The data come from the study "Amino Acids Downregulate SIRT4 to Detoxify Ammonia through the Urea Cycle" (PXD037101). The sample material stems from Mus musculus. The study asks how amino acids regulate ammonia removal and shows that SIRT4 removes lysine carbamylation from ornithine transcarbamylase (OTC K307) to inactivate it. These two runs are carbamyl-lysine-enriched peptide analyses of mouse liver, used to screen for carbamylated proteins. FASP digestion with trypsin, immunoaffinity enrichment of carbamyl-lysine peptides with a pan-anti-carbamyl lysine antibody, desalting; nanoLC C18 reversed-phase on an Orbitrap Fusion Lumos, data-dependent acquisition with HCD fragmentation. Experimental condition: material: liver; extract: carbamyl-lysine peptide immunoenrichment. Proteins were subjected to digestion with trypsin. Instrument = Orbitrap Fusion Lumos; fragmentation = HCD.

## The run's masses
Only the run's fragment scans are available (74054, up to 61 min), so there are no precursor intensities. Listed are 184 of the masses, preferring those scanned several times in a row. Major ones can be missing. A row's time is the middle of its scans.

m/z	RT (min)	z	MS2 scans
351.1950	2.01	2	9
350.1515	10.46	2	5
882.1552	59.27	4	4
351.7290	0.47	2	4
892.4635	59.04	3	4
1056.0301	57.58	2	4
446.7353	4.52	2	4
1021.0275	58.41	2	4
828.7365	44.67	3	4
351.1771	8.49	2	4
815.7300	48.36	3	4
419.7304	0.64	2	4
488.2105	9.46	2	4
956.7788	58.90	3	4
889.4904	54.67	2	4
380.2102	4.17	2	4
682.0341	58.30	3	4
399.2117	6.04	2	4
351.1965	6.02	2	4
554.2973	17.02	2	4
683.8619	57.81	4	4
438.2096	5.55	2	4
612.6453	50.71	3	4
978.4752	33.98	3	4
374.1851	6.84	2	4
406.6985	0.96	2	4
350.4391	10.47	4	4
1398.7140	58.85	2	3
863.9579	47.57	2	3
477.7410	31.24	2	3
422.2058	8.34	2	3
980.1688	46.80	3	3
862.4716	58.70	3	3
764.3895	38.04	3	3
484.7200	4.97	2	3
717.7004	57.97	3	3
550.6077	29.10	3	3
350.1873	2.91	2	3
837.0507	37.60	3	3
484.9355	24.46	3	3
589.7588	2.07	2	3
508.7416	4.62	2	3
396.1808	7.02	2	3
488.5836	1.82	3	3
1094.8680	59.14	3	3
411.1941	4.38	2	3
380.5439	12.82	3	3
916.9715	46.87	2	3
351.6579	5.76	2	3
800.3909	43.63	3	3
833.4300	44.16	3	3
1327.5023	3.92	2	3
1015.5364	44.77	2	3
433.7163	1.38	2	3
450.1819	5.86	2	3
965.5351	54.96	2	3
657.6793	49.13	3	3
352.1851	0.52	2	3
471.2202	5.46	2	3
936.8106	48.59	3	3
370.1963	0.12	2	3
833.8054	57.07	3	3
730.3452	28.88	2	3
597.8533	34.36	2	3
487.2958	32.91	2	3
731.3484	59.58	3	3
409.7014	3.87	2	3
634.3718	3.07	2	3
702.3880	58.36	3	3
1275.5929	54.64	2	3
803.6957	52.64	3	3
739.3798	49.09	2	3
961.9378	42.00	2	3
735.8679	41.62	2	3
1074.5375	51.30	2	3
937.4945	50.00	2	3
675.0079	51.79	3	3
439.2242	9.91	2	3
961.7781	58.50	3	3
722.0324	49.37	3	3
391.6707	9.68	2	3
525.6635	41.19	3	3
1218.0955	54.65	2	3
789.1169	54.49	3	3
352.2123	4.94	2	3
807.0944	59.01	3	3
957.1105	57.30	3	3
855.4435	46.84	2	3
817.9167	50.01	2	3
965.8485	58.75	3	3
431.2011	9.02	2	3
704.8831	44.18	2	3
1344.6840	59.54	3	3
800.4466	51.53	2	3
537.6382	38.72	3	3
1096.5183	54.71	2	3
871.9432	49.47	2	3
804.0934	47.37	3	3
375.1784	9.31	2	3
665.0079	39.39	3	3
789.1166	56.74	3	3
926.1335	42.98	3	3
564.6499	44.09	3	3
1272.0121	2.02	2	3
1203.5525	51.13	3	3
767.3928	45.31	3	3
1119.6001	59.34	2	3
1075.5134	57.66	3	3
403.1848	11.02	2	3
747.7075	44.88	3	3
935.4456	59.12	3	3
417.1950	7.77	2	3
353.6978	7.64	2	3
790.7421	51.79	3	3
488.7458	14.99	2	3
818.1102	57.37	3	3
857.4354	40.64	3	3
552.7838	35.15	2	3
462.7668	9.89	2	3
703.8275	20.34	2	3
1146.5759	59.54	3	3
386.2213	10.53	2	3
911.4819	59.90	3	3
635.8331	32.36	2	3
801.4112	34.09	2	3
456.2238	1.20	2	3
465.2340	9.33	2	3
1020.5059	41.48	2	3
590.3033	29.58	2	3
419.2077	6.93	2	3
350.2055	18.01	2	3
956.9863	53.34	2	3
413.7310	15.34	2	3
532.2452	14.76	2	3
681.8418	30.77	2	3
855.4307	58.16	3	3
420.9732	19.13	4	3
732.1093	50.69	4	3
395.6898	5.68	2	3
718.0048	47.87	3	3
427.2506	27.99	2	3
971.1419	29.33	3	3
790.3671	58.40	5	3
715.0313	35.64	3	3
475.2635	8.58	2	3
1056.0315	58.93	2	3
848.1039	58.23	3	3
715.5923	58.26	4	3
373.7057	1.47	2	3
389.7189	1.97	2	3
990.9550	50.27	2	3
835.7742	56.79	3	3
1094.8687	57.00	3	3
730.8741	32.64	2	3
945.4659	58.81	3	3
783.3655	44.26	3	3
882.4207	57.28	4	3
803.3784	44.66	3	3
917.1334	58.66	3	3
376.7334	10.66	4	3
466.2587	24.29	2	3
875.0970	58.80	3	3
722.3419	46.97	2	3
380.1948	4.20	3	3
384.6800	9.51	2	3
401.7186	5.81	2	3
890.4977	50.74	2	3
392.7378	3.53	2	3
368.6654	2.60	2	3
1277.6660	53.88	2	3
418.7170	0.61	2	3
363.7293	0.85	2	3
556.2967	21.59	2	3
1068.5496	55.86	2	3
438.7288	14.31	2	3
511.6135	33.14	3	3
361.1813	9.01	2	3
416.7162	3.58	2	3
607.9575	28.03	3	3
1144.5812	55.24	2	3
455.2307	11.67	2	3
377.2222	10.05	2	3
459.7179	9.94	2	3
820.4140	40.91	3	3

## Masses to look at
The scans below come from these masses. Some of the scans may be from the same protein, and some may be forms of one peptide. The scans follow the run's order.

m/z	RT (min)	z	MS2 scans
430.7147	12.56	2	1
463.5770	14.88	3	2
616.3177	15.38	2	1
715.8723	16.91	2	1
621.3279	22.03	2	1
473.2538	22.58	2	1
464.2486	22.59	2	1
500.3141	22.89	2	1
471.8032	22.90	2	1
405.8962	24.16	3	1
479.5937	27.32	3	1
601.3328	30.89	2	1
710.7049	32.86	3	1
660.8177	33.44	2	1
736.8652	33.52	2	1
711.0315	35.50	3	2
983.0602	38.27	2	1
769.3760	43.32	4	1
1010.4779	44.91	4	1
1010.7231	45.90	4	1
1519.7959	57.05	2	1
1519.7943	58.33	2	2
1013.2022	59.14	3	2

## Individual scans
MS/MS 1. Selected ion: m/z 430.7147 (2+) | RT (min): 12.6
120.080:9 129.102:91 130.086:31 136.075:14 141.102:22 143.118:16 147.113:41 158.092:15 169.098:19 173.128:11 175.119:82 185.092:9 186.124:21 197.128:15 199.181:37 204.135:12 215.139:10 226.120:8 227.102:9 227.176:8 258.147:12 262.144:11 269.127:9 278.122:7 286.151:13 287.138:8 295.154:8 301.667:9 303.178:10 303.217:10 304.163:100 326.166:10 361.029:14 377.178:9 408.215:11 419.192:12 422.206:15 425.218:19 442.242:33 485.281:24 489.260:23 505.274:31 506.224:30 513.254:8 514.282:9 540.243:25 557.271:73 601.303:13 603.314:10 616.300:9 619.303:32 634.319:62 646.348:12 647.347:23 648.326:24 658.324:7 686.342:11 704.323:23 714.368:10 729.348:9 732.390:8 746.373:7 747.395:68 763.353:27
Identified fragments:
m/z 175.119: y(1) +R
m/z 304.163: y(2) +E
m/z 419.192: y(3) +D
m/z 704.323: y(6) +GLD
m/z 442.242: b(4)
m/z 557.271: b(5) +D
m/z 158.092: y(1)-17
m/z 286.151: y(2)-18
m/z 287.138: y(2)-17
m/z 425.218: b(4)-17
m/z 540.243: b(5)-17
m/z 422.206: precursor-17(2+)
Candidates, best first:
1. RGLDDER (prob. 90%)
Protein: Eukaryotic translation initiation factor 3 subunit A (Eif3a, P23116)

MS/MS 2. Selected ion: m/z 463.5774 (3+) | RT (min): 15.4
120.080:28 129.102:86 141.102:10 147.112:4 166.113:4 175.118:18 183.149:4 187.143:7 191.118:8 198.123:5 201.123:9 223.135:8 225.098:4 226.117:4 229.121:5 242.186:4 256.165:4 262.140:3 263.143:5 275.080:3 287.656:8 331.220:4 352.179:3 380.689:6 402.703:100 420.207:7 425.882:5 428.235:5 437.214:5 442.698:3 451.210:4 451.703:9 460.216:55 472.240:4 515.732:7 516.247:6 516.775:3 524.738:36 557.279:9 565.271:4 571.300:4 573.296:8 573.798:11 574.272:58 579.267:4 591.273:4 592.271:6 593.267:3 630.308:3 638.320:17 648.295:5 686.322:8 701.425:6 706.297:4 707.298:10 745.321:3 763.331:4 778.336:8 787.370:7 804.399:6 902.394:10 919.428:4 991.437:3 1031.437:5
Identified fragments:
m/z 175.118: y(1) +R
m/z 331.220: y(2) +R
m/z 166.113: y(2)(2+)
m/z 223.135: y(3)(2+) +N
m/z 287.656: y(4)(2+) +E
m/z 352.179: y(5)(2+) +E
m/z 804.399: y(6) +T
m/z 402.703: y(6)(2+)
m/z 919.428: y(7) +N[Deamidated]
m/z 460.216: y(7)(2+)
m/z 524.738: y(8)(2+) +E
m/z 574.272: y(9)(2+) +V
m/z 638.320: y(10)(2+) +K
m/z 425.882: y(10)(3+)
m/z 242.186: b(2) +IK
m/z 428.235: y(3)-17
m/z 557.279: y(4)-17
m/z 686.322: y(5)-17
m/z 787.370: y(6)-17
m/z 902.394: y(7)-17
m/z 451.210: y(7)-18(2+)
m/z 451.703: y(7)-17(2+)
m/z 1031.437: y(8)-17
m/z 515.732: y(8)-18(2+)
m/z 565.271: y(9)-18(2+)
m/z 201.123: internal VE-28
m/z 229.121: internal VE
m/z 472.240: internal KVEN[Deamidated]
Candidates, best first:
1. IKVEN[Deamidated]TEENRR (prob. 99%)
Protein: Fructose-bisphosphate aldolase B (Aldob, Q91Y97)

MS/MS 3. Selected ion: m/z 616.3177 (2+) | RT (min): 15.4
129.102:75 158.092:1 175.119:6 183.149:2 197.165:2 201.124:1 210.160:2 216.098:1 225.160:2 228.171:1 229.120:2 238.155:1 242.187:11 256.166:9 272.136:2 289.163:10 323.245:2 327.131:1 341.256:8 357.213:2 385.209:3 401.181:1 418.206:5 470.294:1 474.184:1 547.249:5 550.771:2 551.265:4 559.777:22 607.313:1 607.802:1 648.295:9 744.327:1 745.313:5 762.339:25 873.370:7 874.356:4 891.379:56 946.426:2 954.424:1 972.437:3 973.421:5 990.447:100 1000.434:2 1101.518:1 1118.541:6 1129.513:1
Compared with scan 2, the neutral mass is about 157.09 Da lighter. Recurring here: scan 2's b(2) and y(1). Shifted by that mass, divided by the ion's charge: that scan's y(7) to 762.339 (y(6) here), y(10)(2+) to 559.777 (y(9)(2+) here).
Identified fragments:
m/z 175.119: y(1) +R
m/z 289.163: y(2) +N
m/z 418.206: y(3) +E
m/z 547.249: y(4) +E
m/z 648.295: y(5) +T
m/z 762.339: y(6) +N
m/z 891.379: y(7) +E
m/z 990.447: y(8) +V
m/z 1118.541: y(9) +K
m/z 559.777: y(9)(2+)
m/z 242.187: b(2) +IK
m/z 341.256: b(3) +V
m/z 470.294: b(4) +E
m/z 158.092: y(1)-17
m/z 272.136: y(2)-17
m/z 401.181: y(3)-17
m/z 744.327: y(6)-18
m/z 745.313: y(6)-17
m/z 873.370: y(7)-18
m/z 874.356: y(7)-17
m/z 972.437: y(8)-18
m/z 973.421: y(8)-17
m/z 1101.518: y(9)-17
m/z 550.771: y(9)-18(2+)
m/z 551.265: y(9)-17(2+)
m/z 225.160: b(2)-17
m/z 323.245: b(3)-18
m/z 607.313: precursor-18(2+)
m/z 607.802: precursor-17(2+)
m/z 201.124: internal VE-28
m/z 216.098: internal NT
m/z 228.171: internal KV
m/z 229.120: internal VE
m/z 357.213: internal KVE
m/z 474.184: internal ENTE
Candidates, best first:
1. IKVENTEENR (prob. 99%)
Protein: Fructose-bisphosphate aldolase B (Aldob, Q91Y97)

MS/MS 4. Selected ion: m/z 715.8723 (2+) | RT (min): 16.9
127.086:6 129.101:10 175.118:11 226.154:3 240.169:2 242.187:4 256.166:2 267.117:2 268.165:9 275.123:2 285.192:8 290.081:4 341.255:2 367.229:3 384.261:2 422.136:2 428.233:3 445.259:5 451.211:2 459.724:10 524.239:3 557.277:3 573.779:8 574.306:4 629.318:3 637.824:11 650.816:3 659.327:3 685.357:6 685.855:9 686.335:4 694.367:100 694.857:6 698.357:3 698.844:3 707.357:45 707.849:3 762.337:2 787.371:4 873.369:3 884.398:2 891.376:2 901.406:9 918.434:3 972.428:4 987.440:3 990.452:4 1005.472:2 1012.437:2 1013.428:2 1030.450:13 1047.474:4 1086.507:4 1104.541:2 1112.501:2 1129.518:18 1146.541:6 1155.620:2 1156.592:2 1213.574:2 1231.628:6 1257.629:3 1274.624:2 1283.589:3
Identified fragments:
m/z 175.118: y(1) +R
m/z 445.259: y(3) +NR
m/z 574.306: y(4) +E
m/z 918.434: y(7) +NTE
m/z 459.724: y(7)(2+)
m/z 1047.474: y(8) +E
m/z 524.239: y(8)(2+)
m/z 1146.541: y(9) +V
m/z 573.779: y(9)(2+)
m/z 659.327: y(10)(2+) +K[Carbamyl]
m/z 285.192: b(2) +IK[Carbamyl]
m/z 384.261: b(3) +V
m/z 428.233: y(3)-17
m/z 557.277: y(4)-17
m/z 686.335: y(5)-17
m/z 787.371: y(6)-17
m/z 901.406: y(7)-17
m/z 451.211: y(7)-17(2+)
m/z 1030.450: y(8)-17
m/z 1129.518: y(9)-17
m/z 650.816: y(10)-17(2+)
m/z 268.165: b(2)-17
m/z 367.229: b(3)-17
m/z 707.357: precursor-17(2+)
Candidates, best first:
1. IK[Carbamyl]VENTEENRR (prob. 45%)
2. [Carbamyl]-IKVENTEENRR (prob. 40%)
Protein: Fructose-bisphosphate aldolase B (Aldob, Q91Y97)

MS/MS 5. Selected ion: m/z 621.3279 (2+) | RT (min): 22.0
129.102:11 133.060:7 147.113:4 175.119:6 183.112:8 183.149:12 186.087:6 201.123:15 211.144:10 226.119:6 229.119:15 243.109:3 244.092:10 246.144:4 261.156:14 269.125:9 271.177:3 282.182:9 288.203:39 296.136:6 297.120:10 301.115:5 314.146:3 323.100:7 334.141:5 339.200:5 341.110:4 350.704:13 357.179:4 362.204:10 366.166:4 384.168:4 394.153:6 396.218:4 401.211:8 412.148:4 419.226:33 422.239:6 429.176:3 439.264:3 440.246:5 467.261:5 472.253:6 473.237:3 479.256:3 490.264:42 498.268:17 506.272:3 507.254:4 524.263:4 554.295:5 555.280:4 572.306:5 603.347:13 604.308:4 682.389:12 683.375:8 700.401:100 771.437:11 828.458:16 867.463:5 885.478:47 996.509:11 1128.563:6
Identified fragments:
m/z 147.113: y(1) +K
m/z 261.156: y(2) +N
m/z 362.204: y(3) +T
m/z 419.226: y(4) +G
m/z 490.264: y(5) +A
m/z 603.347: y(6) +L
m/z 700.401: y(7) +P
m/z 350.704: y(7)(2+)
m/z 771.437: y(8) +A
m/z 828.458: y(9) +G
m/z 885.478: y(10) +G
m/z 1128.563: y(12) +DQ
m/z 229.119: b(2) +LD
m/z 357.179: b(3) +Q
m/z 129.102: y(1)-18
m/z 401.211: y(4)-18
m/z 472.253: y(5)-18
m/z 473.237: y(5)-17
m/z 682.389: y(7)-18
m/z 683.375: y(7)-17
m/z 867.463: y(10)-18
m/z 996.509: y(11)-17
m/z 498.268: y(11)-18(2+)
m/z 201.123: a(2)
m/z 183.149: internal PL-28
m/z 186.087: internal QG
m/z 211.144: internal PL
m/z 226.119: internal GAP
m/z 243.109: internal QGG
m/z 244.092: internal DQ
m/z 282.182: internal APL
m/z 301.115: internal DQG
m/z 314.146: internal QGGA
m/z 554.295: internal PLAGTN
Candidates, best first:
1. LDQGGAPLAGTNK (prob. 99%)
Protein: Fructose-bisphosphate aldolase B (Aldob, Q91Y97)

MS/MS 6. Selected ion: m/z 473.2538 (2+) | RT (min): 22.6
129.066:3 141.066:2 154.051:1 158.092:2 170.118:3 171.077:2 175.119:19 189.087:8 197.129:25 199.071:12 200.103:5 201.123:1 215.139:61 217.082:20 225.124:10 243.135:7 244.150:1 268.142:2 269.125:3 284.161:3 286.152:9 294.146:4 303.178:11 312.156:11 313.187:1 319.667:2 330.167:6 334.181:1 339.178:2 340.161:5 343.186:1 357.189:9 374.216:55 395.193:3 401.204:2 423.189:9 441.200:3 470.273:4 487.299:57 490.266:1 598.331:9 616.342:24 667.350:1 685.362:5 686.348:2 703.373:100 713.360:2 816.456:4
Identified fragments:
m/z 175.119: y(1) +R
m/z 303.178: y(2) +Q
m/z 374.216: y(3) +A
m/z 487.299: y(4) +I
m/z 244.150: y(4)(2+)
m/z 616.342: y(5) +E
m/z 703.373: y(6) +S
m/z 816.456: y(7) +L
m/z 243.135: b(2) +EL
m/z 330.167: b(3) +S
m/z 158.092: y(1)-17
m/z 286.152: y(2)-17
m/z 357.189: y(3)-17
m/z 470.273: y(4)-17
m/z 598.331: y(5)-18
m/z 685.362: y(6)-18
m/z 686.348: y(6)-17
m/z 343.186: y(6)-18(2+)
m/z 225.124: b(2)-18
m/z 312.156: b(3)-18
m/z 441.200: b(4)-18
m/z 215.139: a(2)
m/z 189.087: internal SE-28
m/z 199.071: internal SE-18
m/z 200.103: internal AQ
m/z 201.123: internal LS
m/z 217.082: internal SE
m/z 313.187: internal IAQ
m/z 401.204: internal SEIA
Candidates, best first:
1. ELSEIAQR (prob. 99%)
Protein: Fructose-bisphosphate aldolase B (Aldob, Q91Y97)

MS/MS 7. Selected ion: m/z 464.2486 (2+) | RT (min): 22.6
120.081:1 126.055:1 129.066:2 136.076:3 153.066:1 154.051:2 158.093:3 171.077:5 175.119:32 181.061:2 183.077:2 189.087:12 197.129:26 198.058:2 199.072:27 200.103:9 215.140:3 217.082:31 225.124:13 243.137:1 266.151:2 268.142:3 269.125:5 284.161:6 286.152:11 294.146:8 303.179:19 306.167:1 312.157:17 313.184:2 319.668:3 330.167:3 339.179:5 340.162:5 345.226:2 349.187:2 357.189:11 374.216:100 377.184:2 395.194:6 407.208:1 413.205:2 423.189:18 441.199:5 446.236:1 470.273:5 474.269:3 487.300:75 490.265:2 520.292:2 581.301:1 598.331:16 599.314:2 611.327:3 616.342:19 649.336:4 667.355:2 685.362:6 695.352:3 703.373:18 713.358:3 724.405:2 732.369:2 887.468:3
Compared with scan 6, the neutral mass is about 18.01 Da lighter. Shared peaks include that scan's b(2), y(1), y(2), y(3), y(4) and y(5). Moved by the same mass: scan 6's b(3) to 312.157, y(6) to 685.362.
Identified fragments:
m/z 175.119: y(1) +R
m/z 303.179: y(2) +Q
m/z 374.216: y(3) +A
m/z 487.300: y(4) +I
m/z 616.342: y(5) +E
m/z 685.362: y(6) +S[Dehydrated]
m/z 243.137: b(2) +EL
m/z 312.157: b(3) +S[Dehydrated]
m/z 441.199: b(4) +E
m/z 158.093: y(1)-17
m/z 286.152: y(2)-17
m/z 357.189: y(3)-17
m/z 470.273: y(4)-17
m/z 598.331: y(5)-18
m/z 599.314: y(5)-17
m/z 667.355: y(6)-18
m/z 225.124: b(2)-18
m/z 294.146: b(3)-18
m/z 423.189: b(4)-18
m/z 215.140: a(2)
m/z 284.161: a(3)
m/z 413.205: a(4)
m/z 171.077: internal S[Dehydrated]E-28
m/z 181.061: internal S[Dehydrated]E-18
m/z 199.072: internal S[Dehydrated]E
m/z 200.103: internal AQ
Candidates, best first:
1. ELS[Dehydrated]EIAQR (prob. 50%)
2. E[Dehydrated]LSEIAQR (prob. 25%)
3. ELSE[Dehydrated]IAQR (prob. 15%)
Protein: Fructose-bisphosphate aldolase B (Aldob, Q91Y97)

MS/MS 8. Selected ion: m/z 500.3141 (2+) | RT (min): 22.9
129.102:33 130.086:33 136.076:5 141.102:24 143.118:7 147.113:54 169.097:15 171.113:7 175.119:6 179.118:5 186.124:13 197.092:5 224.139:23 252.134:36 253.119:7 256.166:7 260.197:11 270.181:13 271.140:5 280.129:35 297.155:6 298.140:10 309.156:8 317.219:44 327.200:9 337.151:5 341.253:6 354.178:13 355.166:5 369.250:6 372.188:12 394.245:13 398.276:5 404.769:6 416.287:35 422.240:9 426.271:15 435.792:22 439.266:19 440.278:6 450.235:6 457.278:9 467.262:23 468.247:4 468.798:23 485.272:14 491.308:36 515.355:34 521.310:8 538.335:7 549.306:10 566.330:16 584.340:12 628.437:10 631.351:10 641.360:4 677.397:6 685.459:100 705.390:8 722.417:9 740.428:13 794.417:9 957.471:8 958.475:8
Identified fragments:
m/z 147.113: y(1) +K
m/z 260.197: y(2) +I
m/z 317.219: y(3) +G
m/z 416.287: y(4) +V
m/z 515.355: y(5) +V
m/z 628.437: y(6) +I
m/z 685.459: y(7) +G
m/z 435.792: y(8)(2+) +K[Carbamidomethyl]
m/z 372.188: b(3) +EK[Carbamidomethyl]G
m/z 485.272: b(4) +I
m/z 584.340: b(5) +V
m/z 740.428: b(7) +VG
m/z 129.102: y(1)-18
m/z 130.086: y(1)-17
m/z 398.276: y(4)-18
m/z 297.155: b(2)-18
m/z 298.140: b(2)-17
m/z 354.178: b(3)-18
m/z 467.262: b(4)-18
m/z 468.247: b(4)-17
m/z 566.330: b(5)-18
m/z 722.417: b(7)-18
m/z 457.278: a(4)
m/z 491.308: precursor-18(2+)
m/z 143.118: internal GI-28
m/z 171.113: internal GI
m/z 256.166: internal VVG
m/z 270.181: internal GIV
m/z 369.250: internal GIVV
Candidates, best first:
1. EK[Carbamidomethyl]GIVVGIK (prob. 70%)
Protein: Fructose-bisphosphate aldolase B (Aldob, Q91Y97), if the peptide is right

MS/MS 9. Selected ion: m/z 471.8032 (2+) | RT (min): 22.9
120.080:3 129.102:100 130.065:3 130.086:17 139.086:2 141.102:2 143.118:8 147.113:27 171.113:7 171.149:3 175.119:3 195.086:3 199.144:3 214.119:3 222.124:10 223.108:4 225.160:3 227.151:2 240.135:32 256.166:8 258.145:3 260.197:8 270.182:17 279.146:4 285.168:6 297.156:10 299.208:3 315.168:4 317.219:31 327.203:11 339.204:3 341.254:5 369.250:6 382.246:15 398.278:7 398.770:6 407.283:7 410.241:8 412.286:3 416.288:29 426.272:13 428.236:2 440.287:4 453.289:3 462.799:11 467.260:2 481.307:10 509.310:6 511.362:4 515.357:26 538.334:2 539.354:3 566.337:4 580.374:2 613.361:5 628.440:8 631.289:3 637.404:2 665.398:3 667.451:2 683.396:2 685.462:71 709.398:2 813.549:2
Identified fragments:
m/z 147.113: y(1) +K
m/z 260.197: y(2) +I
m/z 317.219: y(3) +G
m/z 416.288: y(4) +V
m/z 515.357: y(5) +V
m/z 628.440: y(6) +I
m/z 685.462: y(7) +G
m/z 407.283: y(8)(2+) +K
m/z 258.145: b(2) +EK
m/z 315.168: b(3) +G
m/z 129.102: y(1)-18
m/z 130.086: y(1)-17
m/z 299.208: y(3)-18
m/z 398.278: y(4)-18
m/z 398.770: y(8)-17(2+)
m/z 240.135: b(2)-18
m/z 297.156: b(3)-18
m/z 410.241: b(4)-18
m/z 509.310: b(5)-18
m/z 665.398: b(7)-18
m/z 462.799: precursor-18(2+)
m/z 143.118: internal GI-28
m/z 171.113: internal GI
m/z 171.149: internal VV-28
m/z 199.144: internal VV
m/z 256.166: internal VVG
m/z 270.182: internal GIV
m/z 369.250: internal GIVV
Candidates, best first:
1. EKGIVVGIK (prob. 99%)
Protein: Fructose-bisphosphate aldolase B (Aldob, Q91Y97)

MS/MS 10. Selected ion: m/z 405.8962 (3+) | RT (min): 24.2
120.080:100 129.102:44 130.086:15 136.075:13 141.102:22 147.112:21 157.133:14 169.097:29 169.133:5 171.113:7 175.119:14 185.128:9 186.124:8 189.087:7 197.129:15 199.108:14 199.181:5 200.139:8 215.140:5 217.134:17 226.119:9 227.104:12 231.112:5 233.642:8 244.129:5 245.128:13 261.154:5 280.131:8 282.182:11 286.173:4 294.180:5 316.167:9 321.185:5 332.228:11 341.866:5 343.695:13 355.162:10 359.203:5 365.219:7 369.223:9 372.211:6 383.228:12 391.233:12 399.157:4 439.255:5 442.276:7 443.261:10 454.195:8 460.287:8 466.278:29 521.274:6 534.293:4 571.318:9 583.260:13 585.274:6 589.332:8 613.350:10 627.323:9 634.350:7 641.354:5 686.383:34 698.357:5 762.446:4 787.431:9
Identified fragments:
m/z 147.112: y(1) +K
m/z 332.228: y(2) +K[Carbamidomethyl]
m/z 460.287: y(3) +Q
m/z 589.332: y(4) +E
m/z 686.383: y(5) +P
m/z 343.695: y(5)(2+)
m/z 787.431: y(6) +T
m/z 245.128: b(2) +FP
m/z 316.167: b(3) +A
m/z 129.102: y(1)-18
m/z 130.086: y(1)-17
m/z 442.276: y(3)-18
m/z 443.261: y(3)-17
m/z 571.318: y(4)-18
m/z 217.134: a(2)
m/z 282.182: internal PAL
m/z 286.173: internal ALT
m/z 355.162: internal PEQ
m/z 383.228: internal PALT
m/z 120.080: F immonium
Candidates, best first:
1. FPALTPEQK[Carbamidomethyl]K (prob. 90%)
Protein: Fructose-bisphosphate aldolase B (Aldob, Q91Y97)

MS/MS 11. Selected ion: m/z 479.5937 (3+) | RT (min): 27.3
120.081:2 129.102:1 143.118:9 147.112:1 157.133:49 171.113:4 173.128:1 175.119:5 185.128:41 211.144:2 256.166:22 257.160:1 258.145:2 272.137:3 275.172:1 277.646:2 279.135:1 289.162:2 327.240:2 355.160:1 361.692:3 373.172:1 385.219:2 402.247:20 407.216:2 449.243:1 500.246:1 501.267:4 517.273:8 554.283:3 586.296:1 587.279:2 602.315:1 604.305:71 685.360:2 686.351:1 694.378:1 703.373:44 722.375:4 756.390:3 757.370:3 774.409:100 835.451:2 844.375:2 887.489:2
Identified fragments:
m/z 147.112: y(1) +K
m/z 275.172: y(2) +Q
m/z 501.267: y(4) +PE
m/z 602.315: y(5) +T
m/z 407.216: b(3) +[Acetyl]-AHR
m/z 554.283: b(4) +F
m/z 277.646: b(4)(2+)
m/z 722.375: b(6) +PA
m/z 361.692: b(6)(2+)
m/z 835.451: b(7) +L
m/z 129.102: y(1)-18
m/z 257.160: y(2)-18
m/z 258.145: y(2)-17
m/z 694.378: a(6)
m/z 120.081: F immonium
Candidates, best first:
1. [Acetyl]-AHRFPALTPEQK (prob. 90%)
Protein: Fructose-bisphosphate aldolase B (Aldob, Q91Y97)
Likely co-fragmented peptide: ALAVSDLNR [z=2] - y(1) 175.119, b(2) 185.128, b(3) 256.166, y(2) 289.162, y(3) 402.247, y(4) 517.273, y(5) 604.305, y(6) 703.373, y(7) 774.409, y(8) 887.489

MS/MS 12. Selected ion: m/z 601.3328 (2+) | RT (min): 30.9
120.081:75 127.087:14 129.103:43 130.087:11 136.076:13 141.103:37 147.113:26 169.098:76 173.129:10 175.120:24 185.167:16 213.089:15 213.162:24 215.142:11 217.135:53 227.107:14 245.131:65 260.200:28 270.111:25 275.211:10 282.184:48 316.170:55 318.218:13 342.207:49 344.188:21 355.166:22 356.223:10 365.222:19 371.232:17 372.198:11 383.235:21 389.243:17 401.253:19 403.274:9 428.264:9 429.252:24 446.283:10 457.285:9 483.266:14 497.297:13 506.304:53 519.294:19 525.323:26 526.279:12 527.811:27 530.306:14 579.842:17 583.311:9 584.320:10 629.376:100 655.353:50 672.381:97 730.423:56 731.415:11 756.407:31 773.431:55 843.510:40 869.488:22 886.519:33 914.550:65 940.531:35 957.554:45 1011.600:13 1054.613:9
Relative to scan 10, the neutral mass is about 14.02 Da lighter. Recurring here: scan 10's b(2), b(3) and y(1). Moved by the same mass: that scan's y(2) to 318.218, y(5) to 672.381, y(6) to 773.431.
Identified fragments:
m/z 147.113: y(1) +K
m/z 318.218: y(2) +K[Carbamyl]
m/z 446.283: y(3) +Q
m/z 672.381: y(5) +PE
m/z 773.431: y(6) +T
m/z 886.519: y(7) +L
m/z 957.554: y(8) +A
m/z 1054.613: y(9) +P
m/z 527.811: y(9)(2+)
m/z 245.131: b(2) +FP
m/z 316.170: b(3) +A
m/z 429.252: b(4) +L
m/z 530.306: b(5) +T
m/z 756.407: b(7) +PE
m/z 129.103: y(1)-18
m/z 130.087: y(1)-17
m/z 428.264: y(3)-18
m/z 655.353: y(5)-17
m/z 869.488: y(7)-17
m/z 940.531: y(8)-17
m/z 519.294: y(9)-17(2+)
m/z 217.135: a(2)
m/z 282.184: internal PAL
m/z 355.166: internal PEQ
m/z 383.235: internal PALT
m/z 120.081: F immonium
Candidates, best first:
1. FPALTPEQK[Carbamyl]K (prob. 85%)
Protein: Fructose-bisphosphate aldolase B (Aldob, Q91Y97)

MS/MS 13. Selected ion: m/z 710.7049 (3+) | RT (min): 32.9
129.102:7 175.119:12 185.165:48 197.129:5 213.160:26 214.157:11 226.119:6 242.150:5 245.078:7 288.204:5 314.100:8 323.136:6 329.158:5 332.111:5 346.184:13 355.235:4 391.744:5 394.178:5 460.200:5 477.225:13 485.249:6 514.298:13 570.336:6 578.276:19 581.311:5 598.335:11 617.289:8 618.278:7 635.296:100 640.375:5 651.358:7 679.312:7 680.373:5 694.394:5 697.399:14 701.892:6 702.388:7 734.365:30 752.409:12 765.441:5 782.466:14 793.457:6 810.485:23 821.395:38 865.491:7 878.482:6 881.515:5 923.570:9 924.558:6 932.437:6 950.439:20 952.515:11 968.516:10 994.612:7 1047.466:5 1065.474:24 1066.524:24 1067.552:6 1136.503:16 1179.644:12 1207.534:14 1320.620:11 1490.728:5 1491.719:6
Identified fragments:
m/z 175.119: y(1) +R
m/z 346.184: y(3) +GN
m/z 477.225: y(4) +M
m/z 578.276: y(5) +T
m/z 635.296: y(6) +G
m/z 734.365: y(7) +V
m/z 821.395: y(8) +S
m/z 950.439: y(9) +E
m/z 1065.474: y(10) +D
m/z 1136.503: y(11) +A
m/z 1207.534: y(12) +A
m/z 1320.620: y(13) +L
m/z 1490.728: y(15) +GI
m/z 213.160: b(2) +IV
m/z 640.375: b(6)
m/z 697.399: b(7) +G
m/z 810.485: b(8) +I
m/z 923.570: b(9) +L
m/z 994.612: b(10) +A
m/z 329.158: y(3)-17
m/z 460.200: y(4)-17
m/z 617.289: y(6)-18
m/z 932.437: y(9)-18
m/z 1047.466: y(10)-18
m/z 680.373: b(7)-17
m/z 793.457: b(8)-17
m/z 185.165: a(2)
m/z 245.078: internal DE
m/z 314.100: internal DES-18
m/z 332.111: internal DES
m/z 355.235: internal GILA
m/z 1491.719: y(15) 13C
Candidates, best first:
1. IVANGK[Carbamidomethyl]GILAADESVGTMGNR (prob. 70%)
Protein: Fructose-bisphosphate aldolase B (Aldob, Q91Y97), if the peptide is right

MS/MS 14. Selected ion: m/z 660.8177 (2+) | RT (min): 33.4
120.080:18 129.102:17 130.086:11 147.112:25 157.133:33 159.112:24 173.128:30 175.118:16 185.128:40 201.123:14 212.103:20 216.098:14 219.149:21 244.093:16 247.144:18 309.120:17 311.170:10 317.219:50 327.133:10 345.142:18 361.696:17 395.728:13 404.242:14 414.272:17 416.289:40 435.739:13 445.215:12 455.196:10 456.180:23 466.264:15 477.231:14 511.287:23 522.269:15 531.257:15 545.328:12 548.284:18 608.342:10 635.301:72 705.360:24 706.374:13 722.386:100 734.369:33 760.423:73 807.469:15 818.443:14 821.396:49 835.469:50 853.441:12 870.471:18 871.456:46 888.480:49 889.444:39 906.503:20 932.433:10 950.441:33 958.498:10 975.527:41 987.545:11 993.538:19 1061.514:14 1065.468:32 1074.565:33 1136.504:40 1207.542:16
Identified fragments:
m/z 175.118: y(1) +R
m/z 477.231: y(4) +MGN
m/z 635.301: y(6) +GT
m/z 734.369: y(7) +V
m/z 821.396: y(8) +S
m/z 950.441: y(9) +E
m/z 1065.468: y(10) +D
m/z 1136.504: y(11) +A
m/z 1207.542: y(12) +A
m/z 185.128: b(2) +LA
m/z 932.433: y(9)-18
m/z 157.133: a(2)
Candidates, best first:
1. LAADESVGTMGNR (prob. 99%)
Protein: Fructose-bisphosphate aldolase B (Aldob, Q91Y97)

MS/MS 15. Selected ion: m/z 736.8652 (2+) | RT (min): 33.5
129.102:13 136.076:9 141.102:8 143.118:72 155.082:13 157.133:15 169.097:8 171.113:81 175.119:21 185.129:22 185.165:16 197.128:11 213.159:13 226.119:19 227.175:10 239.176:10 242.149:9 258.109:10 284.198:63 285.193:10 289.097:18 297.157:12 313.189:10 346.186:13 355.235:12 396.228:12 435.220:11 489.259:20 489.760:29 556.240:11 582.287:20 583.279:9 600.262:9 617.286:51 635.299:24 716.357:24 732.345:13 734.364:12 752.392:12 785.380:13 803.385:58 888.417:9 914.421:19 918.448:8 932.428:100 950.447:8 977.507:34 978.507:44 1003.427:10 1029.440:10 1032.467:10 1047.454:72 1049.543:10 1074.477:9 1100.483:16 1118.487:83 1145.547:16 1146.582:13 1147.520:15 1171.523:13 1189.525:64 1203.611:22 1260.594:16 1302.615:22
Identified fragments:
m/z 175.119: y(1) +R
m/z 346.186: y(3) +GN
m/z 617.286: y(6) +GT[Dehydrated]M
m/z 716.357: y(7) +V
m/z 803.385: y(8) +S
m/z 932.428: y(9) +E
m/z 1047.454: y(10) +D
m/z 1118.487: y(11) +A
m/z 1189.525: y(12) +A
m/z 1302.615: y(13) +L
m/z 171.113: b(2) +GI
m/z 284.198: b(3) +L
m/z 355.235: b(4) +A
m/z 600.262: y(6)-17
m/z 785.380: y(8)-18
m/z 914.421: y(9)-18
m/z 1029.440: y(10)-18
m/z 1100.483: y(11)-18
m/z 1171.523: y(12)-18
m/z 978.507: b(11)-18
m/z 143.118: a(2)
m/z 157.133: internal LA-28
m/z 185.129: internal LA
m/z 227.175: internal IL
m/z 258.109: internal AAD
Candidates, best first:
1. GILAADESVGT[Dehydrated]MGNR (prob. 85%)
Protein: Fructose-bisphosphate aldolase B (Aldob, Q91Y97)

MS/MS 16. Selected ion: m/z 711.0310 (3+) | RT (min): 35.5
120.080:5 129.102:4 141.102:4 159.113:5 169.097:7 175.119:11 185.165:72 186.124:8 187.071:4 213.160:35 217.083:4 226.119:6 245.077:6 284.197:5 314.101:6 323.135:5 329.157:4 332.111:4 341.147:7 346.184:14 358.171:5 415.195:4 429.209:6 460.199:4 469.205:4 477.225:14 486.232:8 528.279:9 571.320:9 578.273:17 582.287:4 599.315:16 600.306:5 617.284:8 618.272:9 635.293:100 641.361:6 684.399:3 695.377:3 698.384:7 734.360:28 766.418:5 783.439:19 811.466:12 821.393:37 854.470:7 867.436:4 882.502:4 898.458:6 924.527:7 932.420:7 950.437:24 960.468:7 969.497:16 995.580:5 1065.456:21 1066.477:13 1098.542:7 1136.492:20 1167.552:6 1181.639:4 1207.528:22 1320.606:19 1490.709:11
Compared with scan 14, the neutral mass is about 810.45 Da heavier. The peaks in common include that scan's y(4), y(6), y(7), y(8), y(9), y(10), y(11) and y(12). Moved by the same mass: scan 14's b(2) to 995.580 (b(10) here).
Identified fragments:
m/z 175.119: y(1) +R
m/z 346.184: y(3) +GN
m/z 477.225: y(4) +M
m/z 578.273: y(5) +T
m/z 635.293: y(6) +G
m/z 734.360: y(7) +V
m/z 821.393: y(8) +S
m/z 950.437: y(9) +E
m/z 1065.456: y(10) +D
m/z 1136.492: y(11) +A
m/z 1207.528: y(12) +A
m/z 1320.606: y(13) +L
m/z 1490.709: y(15) +GI
m/z 867.436: y(17)(2+) +GK[Carboxymethyl]
m/z 213.160: b(2) +IV
m/z 284.197: b(3) +A
m/z 641.361: b(6) +NGK[Carboxymethyl]
m/z 698.384: b(7) +G
m/z 811.466: b(8) +I
m/z 995.580: b(10) +LA
m/z 1181.639: b(12) +AD
m/z 329.157: y(3)-17
m/z 460.199: y(4)-17
m/z 617.284: y(6)-18
m/z 618.272: y(6)-17
m/z 932.420: y(9)-18
m/z 185.165: a(2)
m/z 187.071: internal AD
m/z 217.083: internal ES
m/z 245.077: internal DE
m/z 332.111: internal DES
m/z 358.171: internal NGK[Carboxymethyl]
m/z 415.195: internal NGK[Carboxymethyl]G
m/z 429.209: internal ANGK[Carboxymethyl]
Candidates, best first:
1. IVANGK[Carboxymethyl]GILAADESVGTMGNR (prob. 70%)
Protein: Fructose-bisphosphate aldolase B (Aldob, Q91Y97), if the peptide is right

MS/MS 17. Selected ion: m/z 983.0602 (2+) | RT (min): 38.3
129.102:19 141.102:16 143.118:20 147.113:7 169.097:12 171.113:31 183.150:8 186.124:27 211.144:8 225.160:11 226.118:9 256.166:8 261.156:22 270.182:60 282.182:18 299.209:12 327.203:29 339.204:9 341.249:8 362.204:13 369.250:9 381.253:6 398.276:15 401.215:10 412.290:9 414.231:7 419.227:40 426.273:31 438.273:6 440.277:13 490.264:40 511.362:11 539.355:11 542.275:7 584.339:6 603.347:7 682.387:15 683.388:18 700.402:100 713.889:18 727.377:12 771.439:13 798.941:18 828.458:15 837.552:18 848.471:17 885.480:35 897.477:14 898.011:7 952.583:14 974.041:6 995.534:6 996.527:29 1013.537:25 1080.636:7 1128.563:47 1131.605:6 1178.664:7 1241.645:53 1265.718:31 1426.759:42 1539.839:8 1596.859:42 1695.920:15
Against scan 5, the neutral mass is about 723.46 Da heavier. Recurring here: scan 5's y(4), y(5), y(6), y(7), y(8), y(9), y(10) and y(12). Shifted by that mass: that scan's b(2) to 952.583 (b(9) here), b(3) to 1080.636 (b(10) here).
Identified fragments:
m/z 147.113: y(1) +K
m/z 261.156: y(2) +N
m/z 362.204: y(3) +T
m/z 419.227: y(4) +G
m/z 490.264: y(5) +A
m/z 603.347: y(6) +L
m/z 700.402: y(7) +P
m/z 771.439: y(8) +A
m/z 828.458: y(9) +G
m/z 885.480: y(10) +G
m/z 1013.537: y(11) +Q
m/z 1128.563: y(12) +D
m/z 1241.645: y(13) +L
m/z 1426.759: y(14) +K[Carbamidomethyl]
m/z 713.889: y(14)(2+)
m/z 1539.839: y(15) +I
m/z 1596.859: y(16) +G
m/z 798.941: y(16)(2+)
m/z 1695.920: y(17) +V
m/z 848.471: y(17)(2+)
m/z 898.011: y(18)(2+) +V
m/z 171.113: b(2) +GI
m/z 270.182: b(3) +V
m/z 369.250: b(4) +V
m/z 426.273: b(5) +G
m/z 539.355: b(6) +I
m/z 837.552: b(8) +K[Carbamidomethyl]L
m/z 952.583: b(9) +D
m/z 1080.636: b(10) +Q
m/z 1265.718: b(13) +GGA
m/z 129.102: y(1)-18
m/z 401.215: y(4)-18
m/z 682.387: y(7)-18
m/z 995.534: y(11)-18
m/z 996.527: y(11)-17
m/z 143.118: a(2)
m/z 398.276: a(5)
m/z 511.362: a(6)
m/z 974.041: precursor-18(2+)
m/z 141.102: internal AP-28
m/z 169.097: internal AP
m/z 183.150: internal PL-28
m/z 211.144: internal PL
m/z 226.118: internal GAP
m/z 256.166: internal VVG
m/z 282.182: internal APL
m/z 299.209: internal IK[Carbamidomethyl]
m/z 339.204: internal GAPL
m/z 412.290: internal IK[Carbamidomethyl]L
Candidates, best first:
1. GIVVGIK[Carbamidomethyl]LDQGGAPLAGTNK (prob. 90%)
Protein: Fructose-bisphosphate aldolase B (Aldob, Q91Y97)

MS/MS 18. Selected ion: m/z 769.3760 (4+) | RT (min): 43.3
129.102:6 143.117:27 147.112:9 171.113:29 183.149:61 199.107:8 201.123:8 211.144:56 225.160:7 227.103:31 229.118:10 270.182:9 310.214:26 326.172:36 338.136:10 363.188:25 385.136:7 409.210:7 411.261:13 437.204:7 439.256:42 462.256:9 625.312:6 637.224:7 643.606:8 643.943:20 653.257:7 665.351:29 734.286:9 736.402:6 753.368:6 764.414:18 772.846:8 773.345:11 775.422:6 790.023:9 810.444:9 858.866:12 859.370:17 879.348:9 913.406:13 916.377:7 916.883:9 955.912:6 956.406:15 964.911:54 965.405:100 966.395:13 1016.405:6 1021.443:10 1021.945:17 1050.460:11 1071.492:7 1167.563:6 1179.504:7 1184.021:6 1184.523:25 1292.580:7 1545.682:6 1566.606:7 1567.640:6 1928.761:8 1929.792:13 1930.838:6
Identified fragments:
m/z 147.112: y(1) +K
m/z 363.188: y(3) +SE
m/z 462.256: y(4) +V
m/z 625.312: y(5) +Y
m/z 753.368: y(6) +Q
m/z 913.406: y(7) +C[Carbamidomethyl]
m/z 1050.460: y(8) +H
m/z 1179.504: y(9) +E
m/z 1292.580: y(10) +L
m/z 772.846: y(12)(2+) +HD
m/z 858.866: y(14)(2+) +GD
m/z 916.377: y(15)(2+) +D
m/z 964.911: y(16)(2+) +P
m/z 643.606: y(16)(3+)
m/z 1021.443: y(17)(2+) +L
m/z 1184.021: y(20)(2+) +PEV
m/z 171.113: b(2) +GL
m/z 270.182: b(3) +V
m/z 129.102: y(1)-18
m/z 955.912: y(16)-18(2+)
m/z 956.406: y(16)-17(2+)
m/z 143.117: a(2)
m/z 310.214: internal LVP
m/z 326.172: internal VEP
m/z 385.136: internal PDGD
m/z 439.256: internal PIVE
m/z 637.224: internal PDGDHD
m/z 665.351: internal PIVEPE
m/z 773.345: y(12)(2+) 13C
m/z 859.370: y(14)(2+) 13C
m/z 916.883: y(15)(2+) 13C
m/z 965.405: y(16)(2+) 13C
m/z 1021.945: y(17)(2+) 13C
Candidates, best first:
1. GLVPIVEPEVLPDGDHDLEHC[Carbamidomethyl]QYVSEK (prob. 99%)
Protein: Fructose-bisphosphate aldolase B (Aldob, Q91Y97)

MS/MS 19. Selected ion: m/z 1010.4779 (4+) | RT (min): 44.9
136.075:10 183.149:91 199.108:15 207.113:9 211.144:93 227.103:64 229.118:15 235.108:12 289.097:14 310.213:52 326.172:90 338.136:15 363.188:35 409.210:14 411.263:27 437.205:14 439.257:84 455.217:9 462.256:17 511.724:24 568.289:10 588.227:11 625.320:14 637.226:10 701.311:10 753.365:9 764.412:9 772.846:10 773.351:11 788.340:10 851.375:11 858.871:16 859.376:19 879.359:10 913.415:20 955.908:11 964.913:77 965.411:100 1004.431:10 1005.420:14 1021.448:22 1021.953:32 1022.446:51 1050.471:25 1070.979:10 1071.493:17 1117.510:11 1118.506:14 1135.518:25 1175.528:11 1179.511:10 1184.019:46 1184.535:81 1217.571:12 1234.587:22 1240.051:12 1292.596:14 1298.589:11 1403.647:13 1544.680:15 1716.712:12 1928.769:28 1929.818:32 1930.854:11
Relative to scan 18, the neutral mass is about 964.41 Da heavier. The peaks in common include that scan's y(8), y(9), y(10), y(12)(2+), y(14)(2+), y(16)(2+), y(17)(2+) and y(20)(2+). Shifted by that mass: scan 18's b(2) to 1135.518 (b(10) here), b(3) to 1234.587 (b(11) here).
Identified fragments:
m/z 363.188: y(3) +SEK
m/z 462.256: y(4) +V
m/z 625.320: y(5) +Y
m/z 753.365: y(6) +Q
m/z 913.415: y(7) +C[Carbamidomethyl]
m/z 1050.471: y(8) +H
m/z 1179.511: y(9) +E
m/z 1292.596: y(10) +L
m/z 1544.680: y(12) +HD
m/z 772.846: y(12)(2+)
m/z 1716.712: y(14) +GD
m/z 858.871: y(14)(2+)
m/z 964.913: y(16)(2+) +PD
m/z 1021.448: y(17)(2+) +L
m/z 1070.979: y(18)(2+) +V
m/z 1184.019: y(20)(2+) +PE
m/z 235.108: b(2) +YA
m/z 851.375: b(7)
m/z 965.411: b(8) +N
m/z 1022.446: b(9) +G
m/z 1135.518: b(10) +L
m/z 1234.587: b(11) +V
m/z 955.908: y(16)-18(2+)
m/z 1175.528: y(20)-17(2+)
m/z 1240.051: y(21)-17(2+)
m/z 1004.431: b(9)-18
m/z 1005.420: b(9)-17
m/z 1117.510: b(10)-18
m/z 1118.506: b(10)-17
m/z 1217.571: b(11)-17
m/z 207.113: a(2)
m/z 183.149: internal PI-28
m/z 199.108: internal EP-28
m/z 211.144: internal PI
m/z 227.103: internal EP
m/z 229.118: internal VE
m/z 289.097: internal C[Carbamidomethyl]Q
m/z 310.213: internal LVP
m/z 326.172: internal VEP
m/z 439.257: internal PIVE
m/z 455.217: internal VEPE
m/z 637.226: internal PDGDHD
m/z 136.075: Y immonium
m/z 773.351: y(12)(2+) 13C
m/z 859.376: y(14)(2+) 13C
m/z 1021.953: y(17)(2+) 13C
Candidates, best first:
1. YASIC[Carbamidomethyl]QQNGLVPIVEPEVLPDGDHDLEHC[Carbamidomethyl]QYVSEK (prob. 99%)
Protein: Fructose-bisphosphate aldolase B (Aldob, Q91Y97)

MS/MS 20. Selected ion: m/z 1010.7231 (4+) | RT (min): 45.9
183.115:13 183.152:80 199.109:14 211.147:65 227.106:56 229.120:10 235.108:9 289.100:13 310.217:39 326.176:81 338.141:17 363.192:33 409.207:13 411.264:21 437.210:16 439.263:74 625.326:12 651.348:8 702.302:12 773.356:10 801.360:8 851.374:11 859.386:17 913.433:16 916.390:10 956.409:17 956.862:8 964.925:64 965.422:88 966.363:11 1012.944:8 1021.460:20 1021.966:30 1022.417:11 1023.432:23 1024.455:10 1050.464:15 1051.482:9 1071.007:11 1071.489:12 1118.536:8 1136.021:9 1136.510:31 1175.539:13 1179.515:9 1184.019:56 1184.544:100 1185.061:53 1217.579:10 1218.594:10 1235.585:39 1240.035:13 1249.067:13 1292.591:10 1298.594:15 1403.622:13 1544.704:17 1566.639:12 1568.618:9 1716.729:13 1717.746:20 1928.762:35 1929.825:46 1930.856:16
Relative to scan 19, this peptide measures about 0.98 Da heavier. Recurring here: that scan's y(8), y(9), y(10), y(12), y(14), y(16)(2+), y(17)(2+) and y(20)(2+). Moved by the same mass: that scan's b(9) to 1023.432, b(10) to 1136.510, b(11) to 1235.585.
Identified fragments:
m/z 363.192: y(3) +SEK
m/z 625.326: y(5) +YV
m/z 1050.464: y(8) +HC[Carbamidomethyl]Q
m/z 1179.515: y(9) +E
m/z 1292.591: y(10) +L
m/z 1544.704: y(12) +HD
m/z 1716.729: y(14) +GD
m/z 916.390: y(15)(2+) +D
m/z 964.925: y(16)(2+) +P
m/z 1021.460: y(17)(2+) +L
m/z 1071.007: y(18)(2+) +V
m/z 1184.019: y(20)(2+) +PE
m/z 235.108: b(2) +YA
m/z 851.374: b(7)
m/z 1023.432: b(9) +N[Deamidated]G
m/z 1136.510: b(10) +L
m/z 1235.585: b(11) +V
m/z 1298.594: b(34)(3+)
m/z 956.409: y(16)-17(2+)
m/z 1012.944: y(17)-17(2+)
m/z 1175.539: y(20)-17(2+)
m/z 1240.035: y(21)-17(2+)
m/z 1217.579: b(11)-18
m/z 310.217: internal LVP
m/z 965.422: y(16)(2+) 13C
m/z 1021.966: y(17)(2+) 13C
m/z 1717.746: y(14) 13C
Candidates, best first:
1. YASIC[Carbamidomethyl]QQN[Deamidated]GLVPIVEPEVLPDGDHDLEHC[Carbamidomethyl]QYVSEK (prob. 85%)
Protein: Fructose-bisphosphate aldolase B (Aldob, Q91Y97)

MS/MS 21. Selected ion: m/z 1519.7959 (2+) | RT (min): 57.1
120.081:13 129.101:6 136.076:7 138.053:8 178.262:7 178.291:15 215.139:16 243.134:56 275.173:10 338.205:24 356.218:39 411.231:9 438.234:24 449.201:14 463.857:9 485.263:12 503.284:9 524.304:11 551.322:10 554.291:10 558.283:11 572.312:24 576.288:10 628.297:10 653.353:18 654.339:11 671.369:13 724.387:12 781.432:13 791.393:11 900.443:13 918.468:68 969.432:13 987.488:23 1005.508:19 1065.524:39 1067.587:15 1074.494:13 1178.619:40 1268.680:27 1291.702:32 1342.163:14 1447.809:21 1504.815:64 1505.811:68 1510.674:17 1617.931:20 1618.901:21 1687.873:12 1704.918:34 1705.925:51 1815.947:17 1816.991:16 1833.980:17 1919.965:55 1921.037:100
Identified fragments:
m/z 275.173: y(2) +QK
m/z 438.234: y(3) +Y
m/z 551.322: y(4) +L
m/z 1065.524: y(8)
m/z 1178.619: y(9) +L
m/z 1291.702: y(10) +I
m/z 1447.809: y(12) +GV
m/z 1504.815: y(13) +G
m/z 1617.931: y(14) +I
m/z 1704.918: y(15) +S
m/z 1833.980: y(16) +Q[Deamidated]
m/z 1921.037: y(17) +S
m/z 1342.163: y(24)(2+)
m/z 243.134: b(2) +EL
m/z 356.218: b(3) +L
m/z 503.284: b(4) +F
m/z 918.468: b(8)
m/z 1005.508: b(9) +S
m/z 129.101: y(1)-18
m/z 1687.873: y(15)-17
m/z 1815.947: y(16)-18
m/z 338.205: b(3)-18
m/z 572.312: b(5)-18
m/z 671.369: b(6)-18
m/z 900.443: b(8)-18
m/z 987.488: b(9)-18
m/z 215.139: a(2)
m/z 449.201: internal FSVD
m/z 120.081: F immonium
m/z 136.076: Y immonium
m/z 1505.811: y(13) 13C
m/z 1705.925: y(15) 13C
Candidates, best first:
1. ELLFSVDNSISQ[Deamidated]SIGGVILFHETLYQK (prob. 50%)
2. ELLFSVDNSISQSIGGVILFHETLYQK isolated at M+1 (prob. 30%)
Protein: Fructose-bisphosphate aldolase B (Aldob, Q91Y97), if the peptide is right

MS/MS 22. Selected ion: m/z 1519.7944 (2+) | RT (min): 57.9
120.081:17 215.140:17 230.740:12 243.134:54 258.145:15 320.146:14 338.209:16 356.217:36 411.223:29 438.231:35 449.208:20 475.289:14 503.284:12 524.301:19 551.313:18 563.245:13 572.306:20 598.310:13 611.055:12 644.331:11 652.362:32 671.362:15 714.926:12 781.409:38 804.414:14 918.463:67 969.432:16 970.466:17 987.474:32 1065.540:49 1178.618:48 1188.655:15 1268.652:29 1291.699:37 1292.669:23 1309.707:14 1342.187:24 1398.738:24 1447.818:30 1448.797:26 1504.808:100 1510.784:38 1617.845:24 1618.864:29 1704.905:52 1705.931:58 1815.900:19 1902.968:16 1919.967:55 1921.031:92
Identified fragments:
m/z 438.231: y(3) +YQK
m/z 551.313: y(4) +L
m/z 652.362: y(5) +T
m/z 781.409: y(6) +E
m/z 1065.540: y(8) +FH
m/z 1178.618: y(9) +L
m/z 1291.699: y(10) +I
m/z 1447.818: y(12) +GV
m/z 1504.808: y(13) +G
m/z 1704.905: y(15) +SI
m/z 1921.031: y(17) +SQ[Deamidated]
m/z 1268.652: y(23)(2+)
m/z 1342.187: y(24)(2+) +F
m/z 1398.738: y(25)(2+) +L
m/z 243.134: b(2) +EL
m/z 356.217: b(3) +L
m/z 503.284: b(4) +F
m/z 804.414: b(7) +SVD
m/z 918.463: b(8) +N
m/z 258.145: y(2)-17
m/z 1902.968: y(17)-18
m/z 338.209: b(3)-18
m/z 572.306: b(5)-18
m/z 987.474: b(9)-18
m/z 1292.669: b(24)-17(2+)
m/z 215.140: a(2)
m/z 475.289: a(4)
m/z 1510.784: precursor-18(2+)
m/z 120.081: F immonium
Candidates, best first:
1. ELLFSVDNSISQ[Deamidated]SIGGVILFHETLYQK (prob. 80%)
Protein: Fructose-bisphosphate aldolase B (Aldob, Q91Y97), if the peptide is right

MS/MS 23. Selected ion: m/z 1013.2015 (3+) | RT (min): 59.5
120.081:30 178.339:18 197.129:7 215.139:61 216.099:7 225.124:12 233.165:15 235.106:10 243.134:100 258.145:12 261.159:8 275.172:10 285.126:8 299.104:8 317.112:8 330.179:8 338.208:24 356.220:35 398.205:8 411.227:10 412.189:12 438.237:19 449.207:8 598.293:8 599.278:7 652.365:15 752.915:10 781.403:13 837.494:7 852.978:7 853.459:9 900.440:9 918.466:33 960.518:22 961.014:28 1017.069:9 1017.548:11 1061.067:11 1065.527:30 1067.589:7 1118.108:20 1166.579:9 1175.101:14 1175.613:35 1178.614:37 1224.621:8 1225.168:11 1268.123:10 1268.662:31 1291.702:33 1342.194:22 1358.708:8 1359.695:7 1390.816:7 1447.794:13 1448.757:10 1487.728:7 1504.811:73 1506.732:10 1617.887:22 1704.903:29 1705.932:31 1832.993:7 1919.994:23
Identified fragments:
m/z 275.172: y(2) +QK
m/z 438.237: y(3) +Y
m/z 652.365: y(5) +TL
m/z 781.403: y(6) +E
m/z 1065.527: y(8) +FH
m/z 1178.614: y(9) +L
m/z 1291.702: y(10) +I
m/z 1447.794: y(12) +GV
m/z 1504.811: y(13) +G
m/z 752.915: y(13)(2+)
m/z 1617.887: y(14) +I
m/z 1704.903: y(15) +S
m/z 852.978: y(15)(2+)
m/z 1832.993: y(16) +Q
m/z 1919.994: y(17) +S
m/z 960.518: y(17)(2+)
m/z 1017.069: y(18)(2+) +I
m/z 1175.101: y(21)(2+) +DNS
m/z 1224.621: y(22)(2+) +V
m/z 243.134: b(2) +EL
m/z 356.220: b(3) +L
m/z 918.466: b(8)
m/z 258.145: y(2)-17
m/z 1166.579: y(21)-17(2+)
m/z 225.124: b(2)-18
m/z 338.208: b(3)-18
m/z 900.440: b(8)-18
m/z 215.139: a(2)
m/z 216.099: internal SQ
m/z 233.165: internal LF-28
m/z 235.106: internal FS
m/z 261.159: internal LF
m/z 120.081: F immonium
m/z 961.014: y(17)(2+) 13C
Candidates, best first:
1. ELLFSVDNSISQSIGGVILFHETLYQK (prob. 99%)
Protein: Fructose-bisphosphate aldolase B (Aldob, Q91Y97)

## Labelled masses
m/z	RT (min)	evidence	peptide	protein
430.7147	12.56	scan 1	RGLDDER	Eif3a
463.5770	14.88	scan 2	IKVEN[Deamidated]TEENRR	Aldob
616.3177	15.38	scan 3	IKVENTEENR	Aldob
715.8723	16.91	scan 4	IK[Carbamyl]VENTEENRR (site uncertain)	Aldob
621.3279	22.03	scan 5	LDQGGAPLAGTNK	Aldob
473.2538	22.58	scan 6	ELSEIAQR	Aldob
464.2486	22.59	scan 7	ELS[Dehydrated]EIAQR (site uncertain)	Aldob
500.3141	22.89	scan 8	EK[Carbamidomethyl]GIVVGIK (uncertain)	Aldob, if the peptide is right
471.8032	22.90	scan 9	EKGIVVGIK	Aldob
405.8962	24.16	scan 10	FPALTPEQK[Carbamidomethyl]K	Aldob
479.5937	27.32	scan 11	[Acetyl]-AHRFPALTPEQK	Aldob
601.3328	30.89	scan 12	FPALTPEQK[Carbamyl]K	Aldob
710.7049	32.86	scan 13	IVANGK[Carbamidomethyl]GILAADESVGTMGNR (uncertain)	Aldob, if the peptide is right
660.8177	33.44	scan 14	LAADESVGTMGNR	Aldob
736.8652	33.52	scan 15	GILAADESVGT[Dehydrated]MGNR	Aldob
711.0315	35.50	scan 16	IVANGK[Carboxymethyl]GILAADESVGTMGNR (uncertain)	Aldob, if the peptide is right
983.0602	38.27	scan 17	GIVVGIK[Carbamidomethyl]LDQGGAPLAGTNK	Aldob
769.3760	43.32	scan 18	GLVPIVEPEVLPDGDHDLEHC[Carbamidomethyl]QYVSEK	Aldob
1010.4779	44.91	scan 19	YASIC[Carbamidomethyl]QQNGLVPIVEPEVLPDGDHDLEHC[Carbamidomethyl]QYVSEK	Aldob
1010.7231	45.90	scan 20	YASIC[Carbamidomethyl]QQN[Deamidated]GLVPIVEPEVLPDGDHDLEHC[Carbamidomethyl]QYVSEK	Aldob
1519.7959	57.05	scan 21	ELLFSVDNSISQ[Deamidated]SIGGVILFHETLYQK (uncertain)	Aldob, if the peptide is right
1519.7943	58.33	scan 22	ELLFSVDNSISQ[Deamidated]SIGGVILFHETLYQK (uncertain)	Aldob, if the peptide is right
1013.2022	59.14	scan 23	ELLFSVDNSISQSIGGVILFHETLYQK	Aldob

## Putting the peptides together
- Scans 2, 3, 4, 5, 6, 7, 9, 10, 11, 12, 14, 15, 17, 18, 19, 20 and 23: 13 peptides of Fructose-bisphosphate aldolase B (Aldob, Q91Y97). These scans cover residues 2-22, 29-43, 47-57, 61-87, 100-121 and 174-208 of its 364 residues. Scans 8, 13, 16, 21 and 22 may belong here too.